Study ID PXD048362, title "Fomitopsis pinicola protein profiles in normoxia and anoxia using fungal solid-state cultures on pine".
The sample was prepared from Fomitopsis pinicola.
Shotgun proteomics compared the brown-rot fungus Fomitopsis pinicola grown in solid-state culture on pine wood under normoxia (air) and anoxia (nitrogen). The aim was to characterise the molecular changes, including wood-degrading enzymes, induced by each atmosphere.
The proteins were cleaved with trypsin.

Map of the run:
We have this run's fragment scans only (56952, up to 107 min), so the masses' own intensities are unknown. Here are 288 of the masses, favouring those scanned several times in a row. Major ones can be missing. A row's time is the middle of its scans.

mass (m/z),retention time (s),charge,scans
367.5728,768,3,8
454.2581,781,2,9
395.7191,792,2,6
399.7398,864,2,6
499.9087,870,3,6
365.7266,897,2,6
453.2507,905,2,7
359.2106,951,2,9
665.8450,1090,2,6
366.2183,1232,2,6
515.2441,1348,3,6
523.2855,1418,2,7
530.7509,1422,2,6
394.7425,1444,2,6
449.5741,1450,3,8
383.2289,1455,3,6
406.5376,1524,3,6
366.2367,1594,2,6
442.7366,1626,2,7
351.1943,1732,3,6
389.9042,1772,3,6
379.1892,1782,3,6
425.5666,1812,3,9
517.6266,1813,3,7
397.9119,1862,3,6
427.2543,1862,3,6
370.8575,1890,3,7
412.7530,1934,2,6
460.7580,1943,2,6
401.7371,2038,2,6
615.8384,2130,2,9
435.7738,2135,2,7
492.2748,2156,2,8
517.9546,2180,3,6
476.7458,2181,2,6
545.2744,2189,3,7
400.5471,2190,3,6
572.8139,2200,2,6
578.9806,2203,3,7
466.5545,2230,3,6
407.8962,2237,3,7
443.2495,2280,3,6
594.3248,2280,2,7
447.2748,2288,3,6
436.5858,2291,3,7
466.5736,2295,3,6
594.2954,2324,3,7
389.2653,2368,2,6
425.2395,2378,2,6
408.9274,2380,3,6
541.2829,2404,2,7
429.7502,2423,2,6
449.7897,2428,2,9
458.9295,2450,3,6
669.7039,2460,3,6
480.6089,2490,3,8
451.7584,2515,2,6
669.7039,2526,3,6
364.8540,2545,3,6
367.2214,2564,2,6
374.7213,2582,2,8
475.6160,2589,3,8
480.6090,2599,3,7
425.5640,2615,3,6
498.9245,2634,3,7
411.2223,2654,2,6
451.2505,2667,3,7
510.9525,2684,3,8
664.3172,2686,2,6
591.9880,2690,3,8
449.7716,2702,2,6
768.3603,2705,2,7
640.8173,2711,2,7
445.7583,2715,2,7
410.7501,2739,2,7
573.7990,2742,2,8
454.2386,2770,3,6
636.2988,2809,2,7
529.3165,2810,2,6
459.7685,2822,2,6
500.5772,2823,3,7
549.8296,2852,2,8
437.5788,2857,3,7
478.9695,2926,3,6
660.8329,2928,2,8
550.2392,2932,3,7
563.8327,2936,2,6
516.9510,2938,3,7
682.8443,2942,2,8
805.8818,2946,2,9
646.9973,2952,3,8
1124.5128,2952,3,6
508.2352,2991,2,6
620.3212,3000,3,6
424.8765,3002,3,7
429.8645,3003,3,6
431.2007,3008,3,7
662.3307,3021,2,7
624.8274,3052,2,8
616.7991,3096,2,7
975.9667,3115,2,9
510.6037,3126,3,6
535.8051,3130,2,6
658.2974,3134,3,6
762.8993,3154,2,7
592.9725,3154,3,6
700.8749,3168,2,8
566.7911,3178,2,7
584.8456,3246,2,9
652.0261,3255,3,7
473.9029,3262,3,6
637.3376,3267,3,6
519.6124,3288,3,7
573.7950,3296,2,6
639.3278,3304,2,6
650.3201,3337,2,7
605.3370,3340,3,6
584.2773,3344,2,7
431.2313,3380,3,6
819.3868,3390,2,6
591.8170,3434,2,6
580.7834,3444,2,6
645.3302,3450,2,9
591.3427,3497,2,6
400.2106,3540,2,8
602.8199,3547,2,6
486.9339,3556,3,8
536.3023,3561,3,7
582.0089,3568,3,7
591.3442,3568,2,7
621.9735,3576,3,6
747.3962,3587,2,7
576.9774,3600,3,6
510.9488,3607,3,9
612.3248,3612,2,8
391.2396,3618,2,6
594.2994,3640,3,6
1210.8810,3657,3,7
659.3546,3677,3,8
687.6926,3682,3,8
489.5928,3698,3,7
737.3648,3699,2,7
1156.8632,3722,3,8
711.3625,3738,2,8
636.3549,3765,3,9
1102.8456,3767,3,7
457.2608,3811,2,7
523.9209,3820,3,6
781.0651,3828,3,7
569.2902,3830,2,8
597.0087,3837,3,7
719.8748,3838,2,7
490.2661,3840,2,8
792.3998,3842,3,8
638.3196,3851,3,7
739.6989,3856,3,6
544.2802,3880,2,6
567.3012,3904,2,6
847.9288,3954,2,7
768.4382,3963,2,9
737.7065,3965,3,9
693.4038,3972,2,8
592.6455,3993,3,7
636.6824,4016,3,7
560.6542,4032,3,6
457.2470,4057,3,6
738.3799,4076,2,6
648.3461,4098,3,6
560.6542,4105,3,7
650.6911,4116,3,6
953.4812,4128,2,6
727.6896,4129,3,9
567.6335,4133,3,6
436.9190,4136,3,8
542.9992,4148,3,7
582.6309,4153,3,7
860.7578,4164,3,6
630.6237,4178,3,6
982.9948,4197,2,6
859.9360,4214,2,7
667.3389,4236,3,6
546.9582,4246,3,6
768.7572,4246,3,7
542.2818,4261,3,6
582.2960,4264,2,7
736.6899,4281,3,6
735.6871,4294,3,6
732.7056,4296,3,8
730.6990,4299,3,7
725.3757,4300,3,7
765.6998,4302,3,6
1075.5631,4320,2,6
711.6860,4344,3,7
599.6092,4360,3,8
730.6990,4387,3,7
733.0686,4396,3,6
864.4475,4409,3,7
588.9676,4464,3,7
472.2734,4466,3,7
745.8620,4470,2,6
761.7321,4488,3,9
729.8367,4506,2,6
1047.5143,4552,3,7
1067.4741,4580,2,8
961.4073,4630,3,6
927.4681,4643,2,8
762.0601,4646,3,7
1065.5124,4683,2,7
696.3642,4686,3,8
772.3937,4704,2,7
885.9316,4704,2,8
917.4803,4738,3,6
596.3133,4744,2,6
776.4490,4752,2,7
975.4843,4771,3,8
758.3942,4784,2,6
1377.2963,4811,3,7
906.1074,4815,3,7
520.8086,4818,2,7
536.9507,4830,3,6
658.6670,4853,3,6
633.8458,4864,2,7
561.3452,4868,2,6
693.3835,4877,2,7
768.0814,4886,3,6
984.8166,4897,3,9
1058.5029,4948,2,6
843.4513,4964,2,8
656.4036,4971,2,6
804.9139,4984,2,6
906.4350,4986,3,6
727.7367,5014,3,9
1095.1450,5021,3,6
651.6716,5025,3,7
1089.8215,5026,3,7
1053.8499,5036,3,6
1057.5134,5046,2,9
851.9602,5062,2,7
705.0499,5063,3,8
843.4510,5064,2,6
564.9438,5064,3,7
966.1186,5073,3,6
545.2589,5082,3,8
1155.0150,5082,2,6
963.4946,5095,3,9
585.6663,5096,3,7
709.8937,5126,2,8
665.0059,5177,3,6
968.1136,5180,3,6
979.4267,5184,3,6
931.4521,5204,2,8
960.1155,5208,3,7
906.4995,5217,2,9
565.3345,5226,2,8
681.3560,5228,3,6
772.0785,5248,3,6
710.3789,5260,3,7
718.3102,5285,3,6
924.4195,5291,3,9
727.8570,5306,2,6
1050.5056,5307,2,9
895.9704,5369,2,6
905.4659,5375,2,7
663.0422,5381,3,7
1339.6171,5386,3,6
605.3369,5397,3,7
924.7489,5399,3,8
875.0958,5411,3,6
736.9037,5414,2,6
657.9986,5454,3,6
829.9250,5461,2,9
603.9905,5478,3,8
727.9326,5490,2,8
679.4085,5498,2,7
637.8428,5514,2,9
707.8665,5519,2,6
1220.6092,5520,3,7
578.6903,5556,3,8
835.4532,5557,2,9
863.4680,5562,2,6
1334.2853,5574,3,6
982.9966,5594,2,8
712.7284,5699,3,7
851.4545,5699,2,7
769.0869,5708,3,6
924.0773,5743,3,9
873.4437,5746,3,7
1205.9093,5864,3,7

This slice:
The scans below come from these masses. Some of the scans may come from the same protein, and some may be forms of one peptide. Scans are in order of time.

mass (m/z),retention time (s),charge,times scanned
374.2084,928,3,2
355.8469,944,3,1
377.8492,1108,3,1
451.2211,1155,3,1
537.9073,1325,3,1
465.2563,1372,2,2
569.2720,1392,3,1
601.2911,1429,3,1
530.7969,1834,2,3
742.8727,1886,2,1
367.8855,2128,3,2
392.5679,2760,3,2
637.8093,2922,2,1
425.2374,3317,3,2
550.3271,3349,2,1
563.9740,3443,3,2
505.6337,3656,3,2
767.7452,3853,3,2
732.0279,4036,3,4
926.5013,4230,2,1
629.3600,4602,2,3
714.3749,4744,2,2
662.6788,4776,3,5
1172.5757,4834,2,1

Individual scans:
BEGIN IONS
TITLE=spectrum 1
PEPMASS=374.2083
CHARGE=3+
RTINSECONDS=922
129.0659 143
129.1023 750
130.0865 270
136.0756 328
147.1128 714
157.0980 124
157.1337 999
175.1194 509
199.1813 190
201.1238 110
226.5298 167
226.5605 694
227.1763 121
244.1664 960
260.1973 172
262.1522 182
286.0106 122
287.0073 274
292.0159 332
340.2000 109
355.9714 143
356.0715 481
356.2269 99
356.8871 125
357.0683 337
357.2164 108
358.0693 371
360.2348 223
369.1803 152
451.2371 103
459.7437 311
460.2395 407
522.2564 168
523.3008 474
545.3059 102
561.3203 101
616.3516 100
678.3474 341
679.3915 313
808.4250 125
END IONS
Explained peaks: 157.1337: a2 | 175.1194: y1 | 523.3008: y4 | 460.2395: y8-NH3²⁺ | 136.0756: imm. Y | 679.3915: y6 | 459.7437: y8-H2O²⁺ | 360.2348: y3 | 262.1522: y4²⁺ | 808.4250: y7 | 340.2000: y6²⁺
Putative IDs:
* AIQEGVYGKR | very strong
Protein: FAD/NAD-binding domain-containing protein (FOMPIDRAFT_143501, S8F254, Fomitopsis schrenkii)

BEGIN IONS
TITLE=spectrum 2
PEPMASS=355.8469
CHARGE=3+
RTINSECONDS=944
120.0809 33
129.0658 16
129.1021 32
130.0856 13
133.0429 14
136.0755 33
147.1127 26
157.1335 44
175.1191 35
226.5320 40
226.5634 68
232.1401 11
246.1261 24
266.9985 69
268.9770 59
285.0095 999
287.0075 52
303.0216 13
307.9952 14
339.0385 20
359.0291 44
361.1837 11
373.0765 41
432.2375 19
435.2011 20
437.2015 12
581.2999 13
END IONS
Explained peaks: 175.1191: y1 | 120.0809: imm. F | 432.2375: b3 | 133.0429: imm. C(cam) | 437.2015: b7-H2O²⁺ | 361.1837: y3 | 232.1401: y2
Putative IDs:
* FRQLC(cam)EGR | strong
Protein: Transcription factor (FOMPIDRAFT_1038218, S8DUM3, Fomitopsis schrenkii)

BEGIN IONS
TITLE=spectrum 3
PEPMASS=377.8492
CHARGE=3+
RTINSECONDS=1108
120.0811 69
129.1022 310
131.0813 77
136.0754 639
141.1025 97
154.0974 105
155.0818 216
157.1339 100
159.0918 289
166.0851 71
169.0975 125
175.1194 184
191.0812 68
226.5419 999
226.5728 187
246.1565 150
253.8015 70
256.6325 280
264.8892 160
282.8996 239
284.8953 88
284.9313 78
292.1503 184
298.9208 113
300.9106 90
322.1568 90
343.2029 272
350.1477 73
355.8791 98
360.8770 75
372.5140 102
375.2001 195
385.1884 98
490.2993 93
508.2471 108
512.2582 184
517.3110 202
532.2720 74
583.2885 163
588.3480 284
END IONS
Explained peaks: 136.0754: imm. Y | 159.0918: imm. W | 256.6325: y4²⁺ | 375.2001: y3 | 512.2582: y4 | 175.1194: y1 | 292.1503: y5²⁺ | 583.2885: y5 | 246.1565: y2 | 385.1884: y6²⁺
Putative IDs:
* QAYWAHEAR | very strong
Protein: Transcription factor (FOMPIDRAFT_1038218, S8DUM3, Fomitopsis schrenkii)

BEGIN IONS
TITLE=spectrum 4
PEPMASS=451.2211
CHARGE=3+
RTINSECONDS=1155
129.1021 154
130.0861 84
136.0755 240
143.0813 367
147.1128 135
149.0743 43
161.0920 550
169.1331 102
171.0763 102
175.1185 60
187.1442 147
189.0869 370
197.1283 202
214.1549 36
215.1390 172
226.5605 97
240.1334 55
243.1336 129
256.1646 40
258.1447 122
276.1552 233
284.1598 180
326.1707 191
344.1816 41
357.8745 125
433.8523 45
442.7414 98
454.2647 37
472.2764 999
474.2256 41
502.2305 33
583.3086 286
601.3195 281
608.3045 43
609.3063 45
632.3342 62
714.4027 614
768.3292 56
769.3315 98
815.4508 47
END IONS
Explained peaks: 136.0755: imm. Y | 632.3342: y5 | 175.1185: y1 | 474.2256: y8²⁺ | 214.1549: a2 | 502.2305: b4-H2O
Putative IDs:
* QLYDAEEEAKR | moderate
* ELTVTRSEC(cam)EK | very weak
More than one sequence is compatible with the scan.
Protein: Transcription factor (FOMPIDRAFT_1038218, S8DUM3, Fomitopsis schrenkii), if the peptide is right

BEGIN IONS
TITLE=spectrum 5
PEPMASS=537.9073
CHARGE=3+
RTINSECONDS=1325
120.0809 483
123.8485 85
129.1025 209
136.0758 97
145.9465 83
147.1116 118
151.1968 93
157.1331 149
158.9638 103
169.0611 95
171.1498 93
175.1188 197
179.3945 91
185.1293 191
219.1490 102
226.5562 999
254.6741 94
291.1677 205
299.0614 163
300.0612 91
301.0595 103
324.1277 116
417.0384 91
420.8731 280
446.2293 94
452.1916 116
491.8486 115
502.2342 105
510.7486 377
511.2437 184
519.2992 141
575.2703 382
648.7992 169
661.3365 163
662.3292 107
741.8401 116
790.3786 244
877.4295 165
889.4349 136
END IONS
Explained peaks: 120.0809: imm. F | 575.2703: y9²⁺ | 510.7486: y8²⁺ | 175.1188: y1 | 648.7992: y10²⁺ | 741.8401: y12²⁺ | 502.2342: y8-NH3²⁺ | 169.0611: b2-H2O | 446.2293: y7²⁺
Putative IDs:
* EGEFEEREC(cam)ATVR | very strong
Protein: Transcription factor (FOMPIDRAFT_1038218, S8DUM3, Fomitopsis schrenkii)

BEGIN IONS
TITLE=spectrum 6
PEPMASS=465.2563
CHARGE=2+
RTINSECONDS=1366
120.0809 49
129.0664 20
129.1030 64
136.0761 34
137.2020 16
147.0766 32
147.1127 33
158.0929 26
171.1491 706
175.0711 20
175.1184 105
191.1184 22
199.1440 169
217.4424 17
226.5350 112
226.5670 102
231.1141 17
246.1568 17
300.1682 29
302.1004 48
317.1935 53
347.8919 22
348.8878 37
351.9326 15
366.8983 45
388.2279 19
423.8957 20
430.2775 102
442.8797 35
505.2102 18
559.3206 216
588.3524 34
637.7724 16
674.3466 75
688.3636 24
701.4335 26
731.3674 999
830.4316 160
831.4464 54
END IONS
Explained peaks: 731.3674: y7 | 171.1491: a2 | 559.3206: y5 | 199.1440: b2 | 830.4316: y8 | 175.1184: y1 | 430.2775: y4 | 674.3466: y6 | 317.1935: y3 | 302.1004: int GDE | 300.1682: y3-NH3 | 158.0929: y1-NH3 | 246.1568: y2
Putative IDs:
* VVGDEIAAR | very strong
Protein: FAD/NAD-binding domain-containing protein (FOMPIDRAFT_143501, S8F254, Fomitopsis schrenkii)

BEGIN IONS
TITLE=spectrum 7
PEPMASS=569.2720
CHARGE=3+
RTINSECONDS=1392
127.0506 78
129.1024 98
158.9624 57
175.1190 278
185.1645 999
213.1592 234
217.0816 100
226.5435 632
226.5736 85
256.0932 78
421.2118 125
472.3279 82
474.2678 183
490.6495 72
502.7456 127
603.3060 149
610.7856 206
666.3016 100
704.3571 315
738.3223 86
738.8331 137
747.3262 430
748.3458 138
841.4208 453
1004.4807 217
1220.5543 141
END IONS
Explained peaks: 185.1645: a2 | 841.4208: y7 | 747.3262: y13²⁺ | 704.3571: y6 | 175.1190: y1 | 213.1592: b2 | 1004.4807: y8 | 610.7856: y10²⁺ | 474.2678: y4 | 603.3060: y5 | 1220.5543: y10 | 502.7456: y8²⁺ | 421.2118: y7²⁺ | 217.0816: int SE | 666.3016: y11-H2O²⁺ | 738.3223: y13-H2O²⁺
Putative IDs:
* LVGSESEYHTEAVER | very strong
Protein: Transcription factor (FOMPIDRAFT_1038218, S8DUM3, Fomitopsis schrenkii)

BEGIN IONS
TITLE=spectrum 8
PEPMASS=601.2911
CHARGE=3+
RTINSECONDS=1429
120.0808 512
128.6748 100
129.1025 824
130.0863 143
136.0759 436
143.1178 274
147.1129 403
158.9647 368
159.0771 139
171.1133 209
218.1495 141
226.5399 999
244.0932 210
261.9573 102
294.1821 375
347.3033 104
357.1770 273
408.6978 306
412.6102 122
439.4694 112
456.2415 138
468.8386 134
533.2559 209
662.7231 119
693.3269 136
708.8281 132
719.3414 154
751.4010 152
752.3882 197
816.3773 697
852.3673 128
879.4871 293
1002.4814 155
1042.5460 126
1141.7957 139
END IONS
Explained peaks: 129.1025: y1-H2O | 816.3773: y7 | 147.1129: y1 | 408.6978: y7²⁺ | 143.1178: a2 | 171.1133: b2 | 533.2559: y5 | 752.3882: b8-H2O | 719.3414: y6 | 130.0863: y1-NH3 | 218.1495: y2 | 708.8281: y13²⁺
Putative IDs:
* VASKPGETSEPWGEEAK | strong
Protein: Transcription factor (FOMPIDRAFT_1038218, S8DUM3, Fomitopsis schrenkii)

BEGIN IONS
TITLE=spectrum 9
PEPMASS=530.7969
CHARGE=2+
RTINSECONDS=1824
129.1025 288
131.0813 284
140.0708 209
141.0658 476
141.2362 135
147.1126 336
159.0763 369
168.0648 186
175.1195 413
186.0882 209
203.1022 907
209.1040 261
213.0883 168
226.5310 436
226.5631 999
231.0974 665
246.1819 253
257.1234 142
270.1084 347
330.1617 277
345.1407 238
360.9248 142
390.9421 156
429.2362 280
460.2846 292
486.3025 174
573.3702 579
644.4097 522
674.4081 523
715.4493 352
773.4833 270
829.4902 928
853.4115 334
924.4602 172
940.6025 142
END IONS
Explained peaks: 829.4902: y8 | 203.1022: a2 | 231.0974: b2 | 573.3702: y5 | 644.4097: y6 | 175.1195: y1 | 715.4493: y7 | 460.2846: y4 | 345.1407: b3 | 186.0882: int NA | 213.0883: b2-H2O | 257.1234: int NAA
Putative IDs:
* TENAAITLAR as its M+1 isotope | very strong
Protein: Transcription factor (FOMPIDRAFT_1038218, S8DUM3, Fomitopsis schrenkii)

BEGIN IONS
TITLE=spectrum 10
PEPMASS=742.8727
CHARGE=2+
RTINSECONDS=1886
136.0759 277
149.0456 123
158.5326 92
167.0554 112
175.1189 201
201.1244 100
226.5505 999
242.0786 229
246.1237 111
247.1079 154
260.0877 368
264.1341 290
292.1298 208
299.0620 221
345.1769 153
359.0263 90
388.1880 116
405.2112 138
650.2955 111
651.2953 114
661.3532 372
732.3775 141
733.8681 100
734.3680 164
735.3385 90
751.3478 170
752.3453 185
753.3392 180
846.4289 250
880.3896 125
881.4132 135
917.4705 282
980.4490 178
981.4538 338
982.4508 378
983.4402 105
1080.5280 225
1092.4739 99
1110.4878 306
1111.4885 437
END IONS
Explained peaks: 661.3532: y6 | 264.1341: a2 | 917.4705: y9 | 136.0759: imm. Y | 846.4289: y8 | 1080.5280: y10 | 292.1298: b2 | 734.3680: precursor-NH3²⁺ | 732.3775: y7 | 405.2112: b3 | 388.1880: b3-NH3 | 733.8681: precursor-H2O²⁺ | 735.3385: b6-H2O
Putative IDs:
* QYLYANAPTQSTK | very strong
Protein: Transcription factor (FOMPIDRAFT_1038218, S8DUM3, Fomitopsis schrenkii)

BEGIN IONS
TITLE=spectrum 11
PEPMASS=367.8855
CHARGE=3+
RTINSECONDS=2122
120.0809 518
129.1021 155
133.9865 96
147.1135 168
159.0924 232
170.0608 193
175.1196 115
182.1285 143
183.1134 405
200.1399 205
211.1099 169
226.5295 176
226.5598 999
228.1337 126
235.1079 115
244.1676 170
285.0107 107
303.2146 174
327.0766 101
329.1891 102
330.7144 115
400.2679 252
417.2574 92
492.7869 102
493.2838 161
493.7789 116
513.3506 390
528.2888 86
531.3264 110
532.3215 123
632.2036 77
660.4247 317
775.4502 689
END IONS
Explained peaks: 775.4502: y6 | 120.0809: imm. F | 513.3506: y4 | 660.4247: y5 | 400.2679: y3 | 200.1399: a2 | 244.1676: y2 | 211.1099: b2-NH3 | 147.1135: y1 | 493.2838: y8-NH3²⁺ | 129.1021: y1-H2O | 228.1337: b2 | 330.7144: y5²⁺ | 492.7869: y8-H2O²⁺
Putative IDs:
* VQVDFIRPK | very strong
Protein: Transcription factor (FOMPIDRAFT_1038218, S8DUM3, Fomitopsis schrenkii)

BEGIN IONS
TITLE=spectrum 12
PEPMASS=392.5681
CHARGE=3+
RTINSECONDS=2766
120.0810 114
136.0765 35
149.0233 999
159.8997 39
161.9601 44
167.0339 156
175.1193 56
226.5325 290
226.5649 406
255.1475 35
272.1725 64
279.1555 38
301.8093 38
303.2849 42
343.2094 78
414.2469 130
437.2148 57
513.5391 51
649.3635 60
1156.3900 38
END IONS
Explained peaks: 414.2469: y4 | 343.2094: y3 | 272.1725: y2 | 649.3635: b6 | 175.1193: y1 | 255.1475: y2-NH3
Putative IDs:
* VLHLADIAAPR | very strong
Protein: Transcription factor (FOMPIDRAFT_1038218, S8DUM3, Fomitopsis schrenkii)

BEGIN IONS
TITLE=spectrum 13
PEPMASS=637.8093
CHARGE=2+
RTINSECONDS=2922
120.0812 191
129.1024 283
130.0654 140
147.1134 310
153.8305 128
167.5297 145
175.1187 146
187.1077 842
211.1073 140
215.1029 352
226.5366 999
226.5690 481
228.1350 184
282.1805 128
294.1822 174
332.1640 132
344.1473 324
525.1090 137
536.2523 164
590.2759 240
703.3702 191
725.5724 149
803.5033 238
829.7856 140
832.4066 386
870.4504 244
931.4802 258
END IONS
Explained peaks: 187.1077: a2 | 832.4066: y7 | 215.1029: b2 | 344.1473: b3 | 147.1134: y1 | 129.1024: y1-H2O | 931.4802: y8 | 590.2759: y5 | 703.3702: y6 | 228.1350: int IN
Putative IDs:
* DVEVEINDVDK | very strong
Protein: Transcription factor (FOMPIDRAFT_1038218, S8DUM3, Fomitopsis schrenkii)

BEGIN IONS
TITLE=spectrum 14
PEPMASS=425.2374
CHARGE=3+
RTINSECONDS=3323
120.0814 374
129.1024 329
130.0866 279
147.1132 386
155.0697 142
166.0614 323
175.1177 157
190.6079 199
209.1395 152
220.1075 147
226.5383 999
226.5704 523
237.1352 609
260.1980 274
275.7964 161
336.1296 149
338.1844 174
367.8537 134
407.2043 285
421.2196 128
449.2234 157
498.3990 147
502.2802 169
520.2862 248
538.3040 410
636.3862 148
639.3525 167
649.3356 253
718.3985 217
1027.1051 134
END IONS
Explained peaks: 237.1352: b2 | 538.3040: b5 | 147.1132: y1 | 120.0814: imm. F | 129.1024: y1-H2O | 407.2043: b4-H2O | 130.0866: y1-NH3 | 260.1980: y2 | 520.2862: b5-H2O | 718.3985: b7-H2O | 338.1844: b3 | 639.3525: y5 | 209.1395: a2
Putative IDs:
* VHTSLPTFMLK | very strong
Protein: FAD/NAD-binding domain-containing protein (FOMPIDRAFT_143501, S8F254, Fomitopsis schrenkii)

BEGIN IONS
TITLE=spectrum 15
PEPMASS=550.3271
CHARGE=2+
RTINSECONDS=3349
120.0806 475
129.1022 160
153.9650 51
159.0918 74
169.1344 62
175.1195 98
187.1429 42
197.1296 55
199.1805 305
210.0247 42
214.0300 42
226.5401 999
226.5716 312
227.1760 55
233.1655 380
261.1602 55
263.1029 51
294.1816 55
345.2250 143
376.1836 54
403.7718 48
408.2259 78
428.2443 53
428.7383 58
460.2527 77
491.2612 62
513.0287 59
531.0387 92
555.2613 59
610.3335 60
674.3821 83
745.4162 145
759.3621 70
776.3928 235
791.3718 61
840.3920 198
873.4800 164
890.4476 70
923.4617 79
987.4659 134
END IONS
Explained peaks: 199.1805: a2 | 873.4800: y8 | 745.4162: y7 | 345.2250: y3 | 175.1195: y1 | 674.3821: y6 | 460.2527: y4 | 227.1760: b2
Putative IDs:
* LIQATLDGLR | very strong
Protein: GPI ethanolamine phosphate transferase 1 (FOMPIDRAFT_1147599, S8FCF9, Fomitopsis schrenkii)

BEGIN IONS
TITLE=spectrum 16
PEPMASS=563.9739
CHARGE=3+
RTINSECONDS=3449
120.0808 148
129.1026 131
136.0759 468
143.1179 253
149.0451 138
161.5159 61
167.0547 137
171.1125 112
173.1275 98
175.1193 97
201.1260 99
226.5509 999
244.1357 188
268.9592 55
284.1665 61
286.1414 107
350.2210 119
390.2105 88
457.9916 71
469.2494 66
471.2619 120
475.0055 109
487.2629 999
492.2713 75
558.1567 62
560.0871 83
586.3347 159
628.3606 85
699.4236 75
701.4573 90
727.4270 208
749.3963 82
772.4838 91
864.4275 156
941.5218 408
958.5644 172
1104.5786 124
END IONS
Explained peaks: 487.2629: y5 | 136.0759: imm. Y | 941.5218: b9 | 143.1179: a2 | 727.4270: b7 | 244.1357: y5²⁺ | 586.3347: y6 | 864.4275: y8 | 120.0808: imm. F | 1104.5786: b10 | 471.2619: b9²⁺ | 171.1125: b2 | 175.1193: y1 | 390.2105: y4 | 628.3606: b6 | 749.3963: y7 | 469.2494: y5-H2O
Putative IDs:
* LGRFPGVVDYVPAGSR | very strong
Protein: Transcription factor (FOMPIDRAFT_1038218, S8DUM3, Fomitopsis schrenkii)

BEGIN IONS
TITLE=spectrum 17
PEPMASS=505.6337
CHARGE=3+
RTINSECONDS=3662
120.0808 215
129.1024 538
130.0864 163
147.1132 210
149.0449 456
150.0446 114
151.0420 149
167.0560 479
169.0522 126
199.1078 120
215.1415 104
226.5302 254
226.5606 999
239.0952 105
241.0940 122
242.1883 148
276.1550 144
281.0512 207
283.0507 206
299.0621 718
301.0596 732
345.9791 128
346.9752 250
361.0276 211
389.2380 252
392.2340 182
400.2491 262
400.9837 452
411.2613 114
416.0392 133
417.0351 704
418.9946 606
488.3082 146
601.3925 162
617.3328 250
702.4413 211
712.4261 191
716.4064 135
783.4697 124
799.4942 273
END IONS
Explained peaks: 129.1024: y1-H2O | 799.4942: y7 | 400.2491: y7²⁺ | 389.2380: y3 | 617.3328: b5 | 702.4413: y6 | 147.1132: y1 | 130.0864: y1-NH3 | 601.3925: y5 | 242.1883: b2 | 488.3082: y4 | 276.1550: y2 | 716.4064: b6 | 411.2613: int VPTL
Putative IDs:
* LKM(ox)LDVPTLVIEK | very strong
Protein: FAD/NAD-binding domain-containing protein (FOMPIDRAFT_143501, S8F254, Fomitopsis schrenkii)

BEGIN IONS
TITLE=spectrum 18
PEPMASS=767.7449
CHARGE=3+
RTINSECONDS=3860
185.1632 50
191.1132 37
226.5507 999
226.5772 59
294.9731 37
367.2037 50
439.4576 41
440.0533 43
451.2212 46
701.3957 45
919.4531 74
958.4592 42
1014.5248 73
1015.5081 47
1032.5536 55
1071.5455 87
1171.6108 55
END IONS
Explained peaks: 1071.5455: y12 | 919.4531: b9 | 1014.5248: y11 | 1032.5536: b10 | 1015.5081: b10-NH3 | 451.2212: b9-H2O²⁺ | 701.3957: y7
Putative IDs:
* SFSKGDPTVLVVGGGQAGLDVAAR | weak
Protein: FAD/NAD-binding domain-containing protein (FOMPIDRAFT_143501, S8F254, Fomitopsis schrenkii), if the peptide is right

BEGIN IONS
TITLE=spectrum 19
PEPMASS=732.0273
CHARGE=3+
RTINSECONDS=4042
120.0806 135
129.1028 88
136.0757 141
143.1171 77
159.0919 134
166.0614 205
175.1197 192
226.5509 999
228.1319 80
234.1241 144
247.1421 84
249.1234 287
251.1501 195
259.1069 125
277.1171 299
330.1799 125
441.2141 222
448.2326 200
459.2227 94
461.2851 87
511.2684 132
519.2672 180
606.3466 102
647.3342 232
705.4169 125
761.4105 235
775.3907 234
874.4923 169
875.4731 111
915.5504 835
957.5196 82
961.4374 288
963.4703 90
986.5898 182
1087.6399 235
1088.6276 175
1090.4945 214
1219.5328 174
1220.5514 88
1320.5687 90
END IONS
Explained peaks: 961.4374: y8 | 761.4105: b6 | 775.3907: y6 | 647.3342: y5 | 1090.4945: y9 | 448.2326: y3 | 251.1501: b2 | 175.1197: y1 | 519.2672: y4 | 1219.5328: y10 | 874.4923: b7 | 159.0919: imm. W | 511.2684: int PIWN | 1320.5687: y11 | 963.4703: y16-H2O²⁺ | 461.2851: b4 | 957.5196: b8-H2O
Putative IDs:
* IHPIWNLTEEGEQQASWR | very strong
Protein: FAD/NAD-binding domain-containing protein (FOMPIDRAFT_143501, S8F254, Fomitopsis schrenkii)

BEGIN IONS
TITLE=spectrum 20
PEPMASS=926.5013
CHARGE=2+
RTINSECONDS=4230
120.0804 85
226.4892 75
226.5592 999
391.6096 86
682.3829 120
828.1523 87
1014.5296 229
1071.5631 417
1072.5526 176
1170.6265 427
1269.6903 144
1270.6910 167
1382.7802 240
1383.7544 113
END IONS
Explained peaks: 1170.6265: y13 | 1071.5631: y12 | 1382.7802: y15 | 1014.5296: y11 | 1270.6910: y14 13C | 1269.6903: y14 | 682.3829: b7
Putative IDs:
* GDPTVLVVGGGQAGLDVAAR | strong
Protein: FAD/NAD-binding domain-containing protein (FOMPIDRAFT_143501, S8F254, Fomitopsis schrenkii)

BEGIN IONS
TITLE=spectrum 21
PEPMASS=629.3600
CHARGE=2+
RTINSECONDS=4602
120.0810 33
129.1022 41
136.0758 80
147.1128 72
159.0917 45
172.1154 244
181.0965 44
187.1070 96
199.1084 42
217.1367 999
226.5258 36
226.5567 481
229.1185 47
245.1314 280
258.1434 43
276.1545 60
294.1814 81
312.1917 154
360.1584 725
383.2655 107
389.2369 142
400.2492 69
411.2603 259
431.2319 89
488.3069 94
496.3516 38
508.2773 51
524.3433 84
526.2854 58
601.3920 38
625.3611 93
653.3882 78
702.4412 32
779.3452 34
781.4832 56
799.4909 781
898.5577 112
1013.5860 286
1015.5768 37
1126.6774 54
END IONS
Relative to scan 17, the neutral mass is about 257.17 Da lighter. Shared peaks include that scan's y1, y2, y3, y4, y5, y6, y7 and y7²⁺. Moved by the same mass: scan 17's b5 to 360.1584 (b3 here).
Explained peaks: 217.1367: a2 | 799.4909: y7 | 360.1584: b3 | 1013.5860: y9 | 245.1314: b2 | 411.2603: int VPTL | 312.1917: int PTL | 389.2369: y3 | 898.5577: y8 | 488.3069: y4 | 524.3433: int PTLVI | 294.1814: int PTL-H2O | 653.3882: int PTLVIE | 147.1128: y1 | 400.2492: y7²⁺ | 276.1545: y2 | 781.4832: y7-H2O | 1126.6774: y10 | 229.1185: int LD | 181.0965: int PT-H2O | 258.1434: y2-H2O | 199.1084: int PT | 129.1022: y1-H2O | 601.3920: y5 | 702.4412: y6
Putative IDs:
* MLDVPTLVIEK | very strong
Protein: FAD/NAD-binding domain-containing protein (FOMPIDRAFT_143501, S8F254, Fomitopsis schrenkii)

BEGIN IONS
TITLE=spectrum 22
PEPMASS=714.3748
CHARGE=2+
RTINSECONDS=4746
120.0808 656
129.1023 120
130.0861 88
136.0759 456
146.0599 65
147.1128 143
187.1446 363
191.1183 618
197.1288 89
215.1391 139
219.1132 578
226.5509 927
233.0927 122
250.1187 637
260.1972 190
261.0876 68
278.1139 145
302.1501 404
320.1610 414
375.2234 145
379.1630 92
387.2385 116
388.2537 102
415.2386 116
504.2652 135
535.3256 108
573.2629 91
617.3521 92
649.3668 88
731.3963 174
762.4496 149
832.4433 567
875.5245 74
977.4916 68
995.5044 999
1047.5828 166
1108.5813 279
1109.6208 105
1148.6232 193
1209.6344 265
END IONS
Explained peaks: 995.5044: y8 | 120.0808: imm. F | 191.1183: a2 | 219.1132: b2 | 832.4433: y7 | 136.0759: imm. Y | 320.1610: b3 | 302.1501: b3-H2O | 187.1446: int TL-CO | 1108.5813: y9 | 1209.6344: y10 | 260.1972: y2 | 731.3963: y6 | 375.2234: y3 | 147.1128: y1 | 215.1391: int TL | 504.2652: y4 | 129.1023: y1-H2O | 415.2386: b4-H2O | 617.3521: y5 | 197.1288: int TL-H2O | 130.0861: y1-NH3 | 977.4916: y8-H2O
Putative IDs:
* AFTLYTNLEDLK | very strong
Protein: FAD/NAD-binding domain-containing protein (FOMPIDRAFT_143501, S8F254, Fomitopsis schrenkii)
Further peaks fit a co-eluting peptide: NYTGDILNFGLAK [z=2] - 278.1139: b2 | 379.1630: b3 | 388.2537: y4 | 535.3256: y5 | 649.3668: y6 | 762.4496: y7 | 1047.5828: y10

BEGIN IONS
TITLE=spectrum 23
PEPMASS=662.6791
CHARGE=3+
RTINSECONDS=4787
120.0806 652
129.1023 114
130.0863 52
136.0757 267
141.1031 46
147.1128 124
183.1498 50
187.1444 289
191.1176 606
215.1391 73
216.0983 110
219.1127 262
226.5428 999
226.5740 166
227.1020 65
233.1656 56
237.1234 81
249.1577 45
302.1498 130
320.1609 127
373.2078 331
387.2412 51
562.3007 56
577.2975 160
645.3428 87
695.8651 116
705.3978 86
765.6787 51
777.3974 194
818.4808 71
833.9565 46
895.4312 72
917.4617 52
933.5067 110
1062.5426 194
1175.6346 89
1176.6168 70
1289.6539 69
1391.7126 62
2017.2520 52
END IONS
Compared with scan 22, the neutral mass is about 558.28 Da heavier. The peaks in common include scan 22's b2, b3 and y1. Shifted by that mass: that scan's y2 to 818.4808 (y7 here), y3 to 933.5067 (y8 here), y4 to 1062.5426 (y9 here), y5 to 1175.6346 (y10 here).
Explained peaks: 120.0806: imm. F | 191.1176: a2 | 373.2078: y3 | 187.1444: int TL-CO | 136.0757: imm. Y | 219.1127: b2 | 777.3974: y13²⁺ | 1062.5426: y9 | 577.2975: y5 | 302.1498: b3-H2O | 320.1609: b3 | 147.1128: y1 | 695.8651: y12²⁺ | 129.1023: y1-H2O | 933.5067: y8 | 216.0983: int TN | 1175.6346: y10 | 645.3428: y11²⁺ | 705.3978: y6 | 215.1391: int TL | 818.4808: y7 | 227.1020: int PE | 1391.7126: b12-H2O | 130.0863: y1-NH3
Putative IDs:
* AFTLYTNLEDLKGFPEK | very strong
Protein: FAD/NAD-binding domain-containing protein (FOMPIDRAFT_143501, S8F254, Fomitopsis schrenkii)

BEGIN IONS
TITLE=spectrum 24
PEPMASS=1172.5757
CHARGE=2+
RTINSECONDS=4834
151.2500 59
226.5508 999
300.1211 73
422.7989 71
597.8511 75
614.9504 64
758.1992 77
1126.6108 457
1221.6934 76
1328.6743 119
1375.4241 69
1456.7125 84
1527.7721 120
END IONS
Explained peaks: 1126.6108: y11 | 1527.7721: y15 | 1328.6743: y13 | 1456.7125: y14 | 300.1211: int DPS
Putative IDs:
* LFDPSDAAAQSDPAASINADLVR | weak
Protein: Transcription factor (FOMPIDRAFT_1038218, S8DUM3, Fomitopsis schrenkii), if the peptide is right

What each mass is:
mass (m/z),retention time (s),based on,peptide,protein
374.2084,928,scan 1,AIQEGVYGKR,FAD/NAD-binding domain-containing protein (S8F254)
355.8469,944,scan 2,FRQLC(cam)EGR,Transcription factor (S8DUM3)
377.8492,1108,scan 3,QAYWAHEAR,Transcription factor (S8DUM3)
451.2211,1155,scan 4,QLYDAEEEAKR (uncertain),"Transcription factor (S8DUM3), if the peptide is right"
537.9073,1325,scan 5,EGEFEEREC(cam)ATVR,Transcription factor (S8DUM3)
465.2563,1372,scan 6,VVGDEIAAR,FAD/NAD-binding domain-containing protein (S8F254)
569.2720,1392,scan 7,LVGSESEYHTEAVER,Transcription factor (S8DUM3)
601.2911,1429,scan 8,VASKPGETSEPWGEEAK,Transcription factor (S8DUM3)
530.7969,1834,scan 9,TENAAITLAR as its M+1 isotope,Transcription factor (S8DUM3)
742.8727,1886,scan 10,QYLYANAPTQSTK,Transcription factor (S8DUM3)
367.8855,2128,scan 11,VQVDFIRPK,Transcription factor (S8DUM3)
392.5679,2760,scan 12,VLHLADIAAPR,Transcription factor (S8DUM3)
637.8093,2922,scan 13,DVEVEINDVDK,Transcription factor (S8DUM3)
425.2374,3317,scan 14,VHTSLPTFMLK,FAD/NAD-binding domain-containing protein (S8F254)
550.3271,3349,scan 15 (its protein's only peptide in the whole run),LIQATLDGLR,GPI ethanolamine phosphate transferase 1 (S8FCF9) (rests on one peptide)
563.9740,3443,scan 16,LGRFPGVVDYVPAGSR,Transcription factor (S8DUM3)
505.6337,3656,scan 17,LKM(ox)LDVPTLVIEK,FAD/NAD-binding domain-containing protein (S8F254)
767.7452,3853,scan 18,SFSKGDPTVLVVGGGQAGLDVAAR (uncertain),"FAD/NAD-binding domain-containing protein (S8F254), if the peptide is right"
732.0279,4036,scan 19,IHPIWNLTEEGEQQASWR,FAD/NAD-binding domain-containing protein (S8F254)
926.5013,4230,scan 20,GDPTVLVVGGGQAGLDVAAR,FAD/NAD-binding domain-containing protein (S8F254)
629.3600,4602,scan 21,MLDVPTLVIEK,FAD/NAD-binding domain-containing protein (S8F254)
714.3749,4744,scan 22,AFTLYTNLEDLK,FAD/NAD-binding domain-containing protein (S8F254)
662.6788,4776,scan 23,AFTLYTNLEDLKGFPEK,FAD/NAD-binding domain-containing protein (S8F254)
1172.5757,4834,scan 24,LFDPSDAAAQSDPAASINADLVR (uncertain),"Transcription factor (S8DUM3), if the peptide is right"

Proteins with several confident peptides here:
- Scans 1, 6, 14, 17, 19, 20, 21, 22 and 23: 9 peptides of FAD/NAD-binding domain-containing protein (FOMPIDRAFT_143501, S8F254, Fomitopsis schrenkii). These scans cover residues 179-195, 222-254, 453-463, 570-596 and 626-635 of its 638 residues. Scan 18 may belong here too.
- Scans 2, 3, 5, 7, 8, 9, 10, 11, 12, 13 and 16: 11 peptides of Transcription factor (FOMPIDRAFT_1038218, S8DUM3, Fomitopsis schrenkii). These scans cover residues 33-43, 209-225, 318-330, 384-392, 406-427, 510-525, 576-586, 599-608 and 792-814 of its 902 residues. Scans 4 and 24 may belong here too.